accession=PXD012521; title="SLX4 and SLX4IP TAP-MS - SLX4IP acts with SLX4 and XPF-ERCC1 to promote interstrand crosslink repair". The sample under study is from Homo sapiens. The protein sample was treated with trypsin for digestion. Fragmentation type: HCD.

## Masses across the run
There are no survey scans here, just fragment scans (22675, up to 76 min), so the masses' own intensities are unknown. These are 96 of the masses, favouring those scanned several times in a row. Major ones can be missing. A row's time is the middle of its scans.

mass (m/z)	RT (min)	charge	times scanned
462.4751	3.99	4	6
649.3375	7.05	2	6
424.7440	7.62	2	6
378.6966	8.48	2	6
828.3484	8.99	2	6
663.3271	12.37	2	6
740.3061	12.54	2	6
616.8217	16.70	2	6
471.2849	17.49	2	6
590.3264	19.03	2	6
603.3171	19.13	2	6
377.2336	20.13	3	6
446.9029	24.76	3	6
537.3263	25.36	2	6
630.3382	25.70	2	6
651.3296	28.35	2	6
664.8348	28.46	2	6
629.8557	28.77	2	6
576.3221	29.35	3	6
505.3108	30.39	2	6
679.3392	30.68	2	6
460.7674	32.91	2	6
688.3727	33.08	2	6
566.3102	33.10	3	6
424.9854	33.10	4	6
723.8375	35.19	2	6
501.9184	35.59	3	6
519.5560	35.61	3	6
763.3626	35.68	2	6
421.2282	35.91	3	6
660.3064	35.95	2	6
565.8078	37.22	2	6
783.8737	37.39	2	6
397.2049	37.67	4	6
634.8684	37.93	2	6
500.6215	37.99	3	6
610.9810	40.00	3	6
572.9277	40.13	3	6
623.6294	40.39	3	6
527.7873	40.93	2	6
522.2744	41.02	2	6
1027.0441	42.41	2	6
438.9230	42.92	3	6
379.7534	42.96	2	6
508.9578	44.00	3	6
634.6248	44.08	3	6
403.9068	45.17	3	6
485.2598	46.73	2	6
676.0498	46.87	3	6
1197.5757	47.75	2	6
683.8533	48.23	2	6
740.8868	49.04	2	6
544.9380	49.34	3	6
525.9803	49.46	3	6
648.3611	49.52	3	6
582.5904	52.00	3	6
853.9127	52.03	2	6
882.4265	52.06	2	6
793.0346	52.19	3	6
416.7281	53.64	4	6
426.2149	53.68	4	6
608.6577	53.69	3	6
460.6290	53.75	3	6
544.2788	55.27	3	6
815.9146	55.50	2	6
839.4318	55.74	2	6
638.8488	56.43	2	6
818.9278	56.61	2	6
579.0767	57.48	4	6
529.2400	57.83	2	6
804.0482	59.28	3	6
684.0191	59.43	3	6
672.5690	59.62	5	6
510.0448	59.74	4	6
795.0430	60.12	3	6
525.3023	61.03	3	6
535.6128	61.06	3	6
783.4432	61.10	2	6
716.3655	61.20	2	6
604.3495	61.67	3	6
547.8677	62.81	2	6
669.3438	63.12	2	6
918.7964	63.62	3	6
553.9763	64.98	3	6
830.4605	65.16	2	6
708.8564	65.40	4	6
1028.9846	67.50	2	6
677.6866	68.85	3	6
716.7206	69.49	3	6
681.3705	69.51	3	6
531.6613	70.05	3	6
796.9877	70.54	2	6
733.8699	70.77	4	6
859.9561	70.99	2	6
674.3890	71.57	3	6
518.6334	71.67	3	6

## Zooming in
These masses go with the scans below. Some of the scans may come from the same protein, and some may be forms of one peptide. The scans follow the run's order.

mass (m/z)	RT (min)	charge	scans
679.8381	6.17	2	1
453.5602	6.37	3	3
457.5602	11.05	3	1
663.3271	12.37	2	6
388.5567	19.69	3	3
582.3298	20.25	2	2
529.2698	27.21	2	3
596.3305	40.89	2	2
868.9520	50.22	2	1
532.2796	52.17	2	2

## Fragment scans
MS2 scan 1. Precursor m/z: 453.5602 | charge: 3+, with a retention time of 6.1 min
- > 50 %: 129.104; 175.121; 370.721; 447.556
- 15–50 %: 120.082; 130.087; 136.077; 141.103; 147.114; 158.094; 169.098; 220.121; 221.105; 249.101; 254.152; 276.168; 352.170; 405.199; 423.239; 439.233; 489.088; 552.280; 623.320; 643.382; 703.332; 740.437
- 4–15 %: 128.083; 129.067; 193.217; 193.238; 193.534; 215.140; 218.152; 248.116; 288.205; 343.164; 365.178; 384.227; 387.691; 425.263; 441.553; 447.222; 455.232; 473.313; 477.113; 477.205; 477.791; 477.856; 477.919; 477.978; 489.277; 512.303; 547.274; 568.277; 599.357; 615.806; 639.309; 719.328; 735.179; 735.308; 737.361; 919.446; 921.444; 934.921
Annotated peaks: 175.121 -> y1, 276.168 -> y2, 423.239 -> y3, 552.280 -> y4, 623.320 -> y5, 737.361 -> y6, 547.274 -> y9 2+, 615.806 -> y10 2+, 158.094 -> y1-NH3, 248.116 -> b2-H2O, 249.101 -> b2-NH3, 405.199 -> b3-NH3, 719.328 -> b6-NH3, 447.556 -> prec-H2O 3+, 120.082 -> immonium F
Top candidate: QHRP(+15.99)SNAEFTR, 70%
Source protein: Protein SLX4IP (SLX4IP, Q5VYV7), if the peptide is right

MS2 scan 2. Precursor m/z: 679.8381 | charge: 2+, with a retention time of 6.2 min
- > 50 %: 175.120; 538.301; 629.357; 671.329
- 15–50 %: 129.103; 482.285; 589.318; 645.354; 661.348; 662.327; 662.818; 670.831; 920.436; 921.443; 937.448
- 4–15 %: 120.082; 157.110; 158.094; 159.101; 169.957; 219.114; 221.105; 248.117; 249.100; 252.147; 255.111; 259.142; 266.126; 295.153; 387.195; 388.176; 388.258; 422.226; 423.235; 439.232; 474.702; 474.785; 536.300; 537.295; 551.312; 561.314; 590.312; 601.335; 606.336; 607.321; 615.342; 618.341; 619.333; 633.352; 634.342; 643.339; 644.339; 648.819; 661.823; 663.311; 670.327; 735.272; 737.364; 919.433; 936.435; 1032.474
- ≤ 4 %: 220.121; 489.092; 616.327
Annotated peaks: 175.120 -> y1, 423.235 -> y3, 737.364 -> y6, 937.448 -> y8, 266.126 -> b2, 422.226 -> b3, 936.435 -> b8, 157.110 -> y1-H2O, 158.094 -> y1-NH3, 259.142 -> y2-NH3, 919.433 -> y8-H2O, 248.117 -> b2-H2O, 249.100 -> b2-NH3, 670.831 -> prec-H2O 2+, 671.329 -> prec-NH3 2+, 120.082 -> immonium F
Top candidate: QHRP(+15.99)SNAEFTR, 70%
Source protein: Protein SLX4IP (SLX4IP, Q5VYV7), if the peptide is right

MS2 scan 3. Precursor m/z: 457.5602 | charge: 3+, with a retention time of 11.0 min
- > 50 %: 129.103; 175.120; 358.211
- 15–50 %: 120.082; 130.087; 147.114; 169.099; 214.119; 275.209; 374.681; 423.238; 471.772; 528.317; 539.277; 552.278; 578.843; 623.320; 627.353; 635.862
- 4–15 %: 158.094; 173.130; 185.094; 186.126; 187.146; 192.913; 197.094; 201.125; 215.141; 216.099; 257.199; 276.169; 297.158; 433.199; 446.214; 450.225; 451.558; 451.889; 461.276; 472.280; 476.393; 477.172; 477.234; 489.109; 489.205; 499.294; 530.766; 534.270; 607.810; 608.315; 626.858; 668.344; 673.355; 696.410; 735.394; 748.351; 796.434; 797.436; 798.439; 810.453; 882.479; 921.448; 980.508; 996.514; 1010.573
Annotated peaks: 175.120 -> y1, 276.169 -> y2, 423.238 -> y3, 552.278 -> y4, 623.320 -> y5, 921.448 -> y8, 539.277 -> y9 2+, 607.810 -> y10 2+, 450.225 -> b3, 748.351 -> b6, 374.681 -> b6 2+, 158.094 -> y1-NH3, 534.270 -> y4-H2O, 530.766 -> y9-NH3 2+, 433.199 -> b3-NH3, 451.558 -> prec-H2O 3+, 451.889 -> prec-NH3 3+, 120.082 -> immonium F, 608.315 -> y10 2+ M+1
Top candidate: (+27.99)-QHRPSNAEFTR, 90%
Source protein: Protein SLX4IP (SLX4IP, Q5VYV7)

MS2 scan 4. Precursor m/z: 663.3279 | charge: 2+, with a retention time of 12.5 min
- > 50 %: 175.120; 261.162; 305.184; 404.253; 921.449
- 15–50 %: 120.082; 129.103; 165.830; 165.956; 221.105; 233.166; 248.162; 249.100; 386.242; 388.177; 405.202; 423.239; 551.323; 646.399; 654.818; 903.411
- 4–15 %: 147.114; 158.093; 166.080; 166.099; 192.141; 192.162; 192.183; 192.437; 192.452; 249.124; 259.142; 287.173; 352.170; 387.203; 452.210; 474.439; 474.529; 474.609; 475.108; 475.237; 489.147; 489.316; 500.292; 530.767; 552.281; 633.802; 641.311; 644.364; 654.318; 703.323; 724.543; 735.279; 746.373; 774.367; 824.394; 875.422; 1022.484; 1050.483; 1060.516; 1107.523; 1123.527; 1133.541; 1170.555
Relative to scan 3, the neutral mass is about 45.02 Da lighter. Recurring here: scan 3's y1, y3, y4 and y8. Shifted by that mass, divided by the ion's charge: scan 3's b3 to 405.202, b6 2+ to 352.170.
Annotated peaks: 175.120 -> y1, 423.239 -> y3, 552.281 -> y4, 824.394 -> y7, 921.449 -> y8, 249.100 -> b2, 405.202 -> b3, 352.170 -> b6 2+, 774.367 -> b7, 903.411 -> b8, 452.210 -> b8 2+, 1050.483 -> b9, 158.093 -> y1-NH3, 259.142 -> y2-NH3, 1060.516 -> y9-NH3, 530.767 -> y9-NH3 2+, 388.177 -> b3-NH3, 221.105 -> a2, 746.373 -> a7, 875.422 -> a8, 1022.484 -> a9, 654.318 -> prec-H2O 2+, 654.818 -> prec-NH3 2+, 249.124 -> internal FT, 120.082 -> immonium F
Top candidate: (-17.03)-QHRPSNAEFTR, 99%
Source protein: Protein SLX4IP (SLX4IP, Q5VYV7)

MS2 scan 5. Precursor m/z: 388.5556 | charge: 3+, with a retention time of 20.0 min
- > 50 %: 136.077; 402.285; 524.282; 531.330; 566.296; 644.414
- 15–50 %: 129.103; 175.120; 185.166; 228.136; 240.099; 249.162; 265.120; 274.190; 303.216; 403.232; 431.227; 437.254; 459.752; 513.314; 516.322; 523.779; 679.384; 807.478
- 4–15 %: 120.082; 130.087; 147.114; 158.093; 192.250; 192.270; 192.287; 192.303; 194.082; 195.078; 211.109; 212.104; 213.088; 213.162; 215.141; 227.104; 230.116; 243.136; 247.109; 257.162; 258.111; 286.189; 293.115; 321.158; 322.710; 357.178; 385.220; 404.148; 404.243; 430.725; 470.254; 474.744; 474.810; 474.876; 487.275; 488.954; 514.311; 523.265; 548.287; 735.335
Annotated peaks: 147.114 -> y1, 303.216 -> y2, 402.285 -> y3, 531.330 -> y4, 644.414 -> y5, 322.710 -> y5 2+, 807.478 -> y6, 404.243 -> y6 2+, 228.136 -> b2, 357.178 -> b3, 129.103 -> y1-H2O, 130.087 -> y1-NH3, 286.189 -> y2-NH3, 513.314 -> y4-H2O, 257.162 -> y4-H2O 2+, 524.282 -> y8-NH3 2+, 211.109 -> b2-NH3, 215.141 -> internal LE-CO, 230.116 -> internal QE-CO, 240.099 -> internal QE-H2O, 243.136 -> internal LE, 258.111 -> internal QE, 265.120 -> internal EY-CO, 293.115 -> internal EY, 385.220 -> internal EVR, 136.077 -> immonium Y
Top candidate: VQEYLEVRK, 99%
Source protein: Protein SLX4IP (SLX4IP, Q5VYV7)

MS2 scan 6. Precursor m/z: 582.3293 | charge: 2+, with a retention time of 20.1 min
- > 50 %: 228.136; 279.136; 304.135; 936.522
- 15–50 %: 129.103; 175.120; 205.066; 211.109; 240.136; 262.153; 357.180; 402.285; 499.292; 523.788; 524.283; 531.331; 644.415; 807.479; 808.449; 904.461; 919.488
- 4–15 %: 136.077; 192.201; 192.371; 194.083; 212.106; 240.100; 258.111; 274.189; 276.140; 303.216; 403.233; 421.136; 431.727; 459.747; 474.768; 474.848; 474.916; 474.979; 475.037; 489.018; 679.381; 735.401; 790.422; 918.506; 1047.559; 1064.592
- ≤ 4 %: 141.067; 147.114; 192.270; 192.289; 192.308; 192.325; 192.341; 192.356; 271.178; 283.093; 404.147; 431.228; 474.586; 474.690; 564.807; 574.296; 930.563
Same neutral mass as scan 5, in a different charge state and at about the same time. Shared peaks include scan 5's b2, b3, y1, y2, y3, y4, y5 and y6.
Annotated peaks: 147.114 -> y1, 303.216 -> y2, 402.285 -> y3, 531.331 -> y4, 644.415 -> y5, 807.479 -> y6, 936.522 -> y7, 1064.592 -> y8, 228.136 -> b2, 357.180 -> b3, 129.103 -> y1-H2O, 918.506 -> y7-H2O, 919.488 -> y7-NH3, 1047.559 -> y8-NH3, 523.788 -> y8-H2O 2+, 524.283 -> y8-NH3 2+, 211.109 -> b2-NH3, 240.100 -> internal QE-H2O, 258.111 -> internal QE, 136.077 -> immonium Y
Top candidate: VQEYLEVRK, 99%
Source protein: Protein SLX4IP (SLX4IP, Q5VYV7)

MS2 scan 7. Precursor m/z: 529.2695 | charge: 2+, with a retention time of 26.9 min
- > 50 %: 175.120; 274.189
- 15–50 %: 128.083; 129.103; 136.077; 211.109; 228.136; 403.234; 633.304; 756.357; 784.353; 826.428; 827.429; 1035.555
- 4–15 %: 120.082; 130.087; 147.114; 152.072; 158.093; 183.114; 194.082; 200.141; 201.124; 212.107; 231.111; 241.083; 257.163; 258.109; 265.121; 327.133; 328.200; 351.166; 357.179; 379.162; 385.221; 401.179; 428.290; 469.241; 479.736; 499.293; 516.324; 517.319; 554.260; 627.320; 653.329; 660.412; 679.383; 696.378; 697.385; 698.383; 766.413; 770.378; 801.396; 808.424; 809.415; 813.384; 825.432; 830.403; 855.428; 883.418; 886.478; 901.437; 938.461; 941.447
Annotated peaks: 175.120 -> y1, 274.189 -> y2, 403.234 -> y3, 679.383 -> y5, 830.403 -> y6, 479.736 -> y7 2+, 228.136 -> b2, 379.162 -> b3, 784.353 -> b6, 883.418 -> b7, 158.093 -> y1-NH3, 257.163 -> y2-NH3, 385.221 -> y3-H2O, 499.293 -> y4-NH3, 813.384 -> y6-NH3, 941.447 -> y7-NH3, 211.109 -> b2-NH3, 200.141 -> a2, 351.166 -> a3, 756.357 -> a6, 855.428 -> a7, 136.077 -> immonium Y
Top candidate: VQEYLEVR plus a sodium ion in place of a proton (+21.982 Da), site not determined, 90%
Source protein: Protein SLX4IP (SLX4IP, Q5VYV7)

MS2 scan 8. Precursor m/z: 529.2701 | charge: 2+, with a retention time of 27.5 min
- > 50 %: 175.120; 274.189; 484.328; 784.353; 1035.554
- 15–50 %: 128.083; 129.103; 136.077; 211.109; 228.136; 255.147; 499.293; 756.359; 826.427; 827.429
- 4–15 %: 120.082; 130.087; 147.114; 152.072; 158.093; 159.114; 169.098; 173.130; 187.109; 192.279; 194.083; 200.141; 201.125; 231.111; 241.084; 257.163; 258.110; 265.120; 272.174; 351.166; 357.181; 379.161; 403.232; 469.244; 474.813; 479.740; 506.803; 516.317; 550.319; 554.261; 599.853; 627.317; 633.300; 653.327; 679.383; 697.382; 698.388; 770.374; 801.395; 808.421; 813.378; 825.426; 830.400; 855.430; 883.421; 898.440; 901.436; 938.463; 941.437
The same precursor as scan 7. Recurring here: that scan's b6, b7, y1, y2, y3, y5, y6 and y7 2+.
Annotated peaks: 175.120 -> y1, 274.189 -> y2, 403.232 -> y3, 516.317 -> y4, 679.383 -> y5, 830.400 -> y6, 479.740 -> y7 2+, 228.136 -> b2, 379.161 -> b3, 784.353 -> b6, 883.421 -> b7, 158.093 -> y1-NH3, 257.163 -> y2-NH3, 499.293 -> y4-NH3, 813.378 -> y6-NH3, 941.437 -> y7-NH3, 211.109 -> b2-NH3, 200.141 -> a2, 351.166 -> a3, 756.359 -> a6, 855.430 -> a7, 136.077 -> immonium Y
Top candidate: VQEYLEVR with a sodium ion in place of a proton (+21.982 Da) (unlocalised), 90%
Source protein: Protein SLX4IP (SLX4IP, Q5VYV7)

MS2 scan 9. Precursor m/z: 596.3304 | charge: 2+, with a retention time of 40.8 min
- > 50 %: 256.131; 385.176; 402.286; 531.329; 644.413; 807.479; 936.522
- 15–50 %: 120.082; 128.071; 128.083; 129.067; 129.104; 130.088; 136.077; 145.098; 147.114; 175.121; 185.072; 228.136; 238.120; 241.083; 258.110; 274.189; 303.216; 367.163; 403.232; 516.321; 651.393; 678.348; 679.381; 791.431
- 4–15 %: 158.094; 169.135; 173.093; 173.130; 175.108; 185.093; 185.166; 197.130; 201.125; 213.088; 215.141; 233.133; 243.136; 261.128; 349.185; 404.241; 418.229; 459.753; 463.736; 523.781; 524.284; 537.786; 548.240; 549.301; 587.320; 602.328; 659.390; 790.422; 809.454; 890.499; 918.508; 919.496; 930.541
Relative to scan 5, this peptide measures about 28.00 Da heavier. The peaks in common include that scan's y1, y2, y3, y4, y5, y6 and y6 2+. Shifted by that mass: that scan's b2 to 256.131, b3 to 385.176.
Annotated peaks: 147.114 -> y1, 303.216 -> y2, 402.286 -> y3, 531.329 -> y4, 644.413 -> y5, 807.479 -> y6, 404.241 -> y6 2+, 936.522 -> y7, 128.071 -> b1, 256.131 -> b2, 385.176 -> b3, 548.240 -> b4, 129.104 -> y1-H2O, 130.088 -> y1-NH3, 918.508 -> y7-H2O, 919.496 -> y7-NH3, 524.284 -> y8-NH3 2+, 238.120 -> b2-H2O, 367.163 -> b3-H2O, 228.136 -> a2, 587.320 -> prec-H2O 2+, 215.141 -> internal LE-CO, 243.136 -> internal LE, 258.110 -> internal QE, 136.077 -> immonium Y
Top candidate: (+27.99)-VQEYLEVRK, 85%
Source protein: Protein SLX4IP (SLX4IP, Q5VYV7)

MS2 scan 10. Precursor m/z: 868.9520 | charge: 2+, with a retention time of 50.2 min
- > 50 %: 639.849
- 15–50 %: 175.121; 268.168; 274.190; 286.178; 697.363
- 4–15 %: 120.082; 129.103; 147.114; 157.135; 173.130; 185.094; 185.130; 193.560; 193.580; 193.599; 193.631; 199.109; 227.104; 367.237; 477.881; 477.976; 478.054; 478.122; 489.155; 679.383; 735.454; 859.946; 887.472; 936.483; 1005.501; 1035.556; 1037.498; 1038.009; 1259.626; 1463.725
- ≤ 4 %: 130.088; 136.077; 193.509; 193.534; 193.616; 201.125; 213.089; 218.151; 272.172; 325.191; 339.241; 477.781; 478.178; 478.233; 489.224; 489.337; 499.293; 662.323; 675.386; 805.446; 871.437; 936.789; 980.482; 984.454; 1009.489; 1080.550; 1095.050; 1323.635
Compared with scan 8, this peptide measures about 679.36 Da heavier. Recurring here: scan 8's y1, y2 and y5. Moved by the same mass: that scan's b6 to 1463.725 (b12 here).
Annotated peaks: 175.121 -> y1, 274.190 -> y2, 679.383 -> y5, 936.483 -> y7, 1035.556 -> y8, 639.849 -> y10 2+, 697.363 -> y11 2+, 1463.725 -> b12, 499.293 -> y4-NH3, 213.089 -> b2-H2O, 859.946 -> prec-H2O 2+, 136.077 -> immonium Y
Top candidate: ETIDSRVQEYLEVR, 99%
Source protein: Protein SLX4IP (SLX4IP, Q5VYV7)

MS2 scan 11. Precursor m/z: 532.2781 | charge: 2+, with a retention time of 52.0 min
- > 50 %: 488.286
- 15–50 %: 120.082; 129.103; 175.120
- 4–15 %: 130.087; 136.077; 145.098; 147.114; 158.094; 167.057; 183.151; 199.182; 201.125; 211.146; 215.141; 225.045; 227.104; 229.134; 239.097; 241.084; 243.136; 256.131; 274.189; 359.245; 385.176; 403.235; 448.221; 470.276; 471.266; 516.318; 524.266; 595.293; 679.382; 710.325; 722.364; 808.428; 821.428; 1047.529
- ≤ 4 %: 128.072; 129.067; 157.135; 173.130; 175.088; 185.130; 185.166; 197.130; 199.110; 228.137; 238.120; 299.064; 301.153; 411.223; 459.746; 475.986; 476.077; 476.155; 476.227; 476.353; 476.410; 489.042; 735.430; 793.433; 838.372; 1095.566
Compared with scan 9, the neutral mass is about 128.10 Da lighter. Shared peaks include scan 9's b1, b2 and b3. Moved by the same mass: that scan's y3 to 274.189 (y2 here), y4 to 403.235 (y3 here), y5 to 516.318 (y4 here), y6 to 679.382 (y5 here), y7 to 808.428 (y6 here).
Annotated peaks: 175.120 -> y1, 274.189 -> y2, 403.235 -> y3, 516.318 -> y4, 679.382 -> y5, 808.428 -> y6, 128.072 -> b1, 256.131 -> b2, 385.176 -> b3, 158.094 -> y1-NH3, 459.746 -> y7-H2O 2+, 238.120 -> b2-H2O, 228.137 -> a2, 136.077 -> immonium Y
Top candidate: (+27.99)-VQEYLEVR, 90%
Source protein: Protein SLX4IP (SLX4IP, Q5VYV7)

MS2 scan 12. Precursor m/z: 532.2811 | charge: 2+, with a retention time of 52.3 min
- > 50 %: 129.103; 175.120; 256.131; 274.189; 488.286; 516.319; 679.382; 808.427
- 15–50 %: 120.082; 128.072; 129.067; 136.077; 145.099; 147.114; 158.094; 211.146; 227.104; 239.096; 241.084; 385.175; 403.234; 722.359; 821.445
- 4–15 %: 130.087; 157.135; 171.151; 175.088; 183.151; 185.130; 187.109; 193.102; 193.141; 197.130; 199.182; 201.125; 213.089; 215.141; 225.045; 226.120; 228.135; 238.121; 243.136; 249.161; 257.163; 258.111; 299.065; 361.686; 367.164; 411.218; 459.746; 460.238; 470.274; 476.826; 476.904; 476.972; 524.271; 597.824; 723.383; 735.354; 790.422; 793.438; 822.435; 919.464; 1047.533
Same precursor as scan 11 and at about the same time. Shared peaks include that scan's b2, b3, y1, y2, y3, y4, y5 and y6.
Annotated peaks: 175.120 -> y1, 274.189 -> y2, 403.234 -> y3, 516.319 -> y4, 679.382 -> y5, 808.427 -> y6, 128.072 -> b1, 256.131 -> b2, 385.175 -> b3, 158.094 -> y1-NH3, 257.163 -> y2-NH3, 790.422 -> y6-H2O, 919.464 -> y7-NH3, 459.746 -> y7-H2O 2+, 460.238 -> y7-NH3 2+, 238.121 -> b2-H2O, 367.164 -> b3-H2O, 228.135 -> a2, 215.141 -> internal LE-CO, 243.136 -> internal LE, 258.111 -> internal QE, 136.077 -> immonium Y
Top candidate: (+27.99)-VQEYLEVR, 90%
Source protein: Protein SLX4IP (SLX4IP, Q5VYV7)

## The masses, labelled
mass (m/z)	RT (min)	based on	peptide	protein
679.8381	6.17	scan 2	QHRP(+15.99)SNAEFTR (uncertain)	SLX4IP, if the peptide is right
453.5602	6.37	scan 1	QHRP(+15.99)SNAEFTR (uncertain)	SLX4IP, if the peptide is right
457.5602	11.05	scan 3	(+27.99)-QHRPSNAEFTR	SLX4IP
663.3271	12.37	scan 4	(-17.03)-QHRPSNAEFTR	SLX4IP
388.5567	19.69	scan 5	VQEYLEVRK	SLX4IP
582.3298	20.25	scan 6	VQEYLEVRK	SLX4IP
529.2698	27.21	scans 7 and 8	VQEYLEVR, carrying a sodium ion in place of a proton (+21.982 Da) at an undetermined site	SLX4IP
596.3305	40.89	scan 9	(+27.99)-VQEYLEVRK	SLX4IP
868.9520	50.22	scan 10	ETIDSRVQEYLEVR	SLX4IP
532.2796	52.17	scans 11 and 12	(+27.99)-VQEYLEVR	SLX4IP

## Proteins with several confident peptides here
- Scans 3, 4, 5, 6, 7, 8, 9, 10, 11 and 12: 4 peptides of Protein SLX4IP (SLX4IP, Q5VYV7). These scans cover residues 47-72 of its 408 residues. Scans 1 and 2 may belong here too.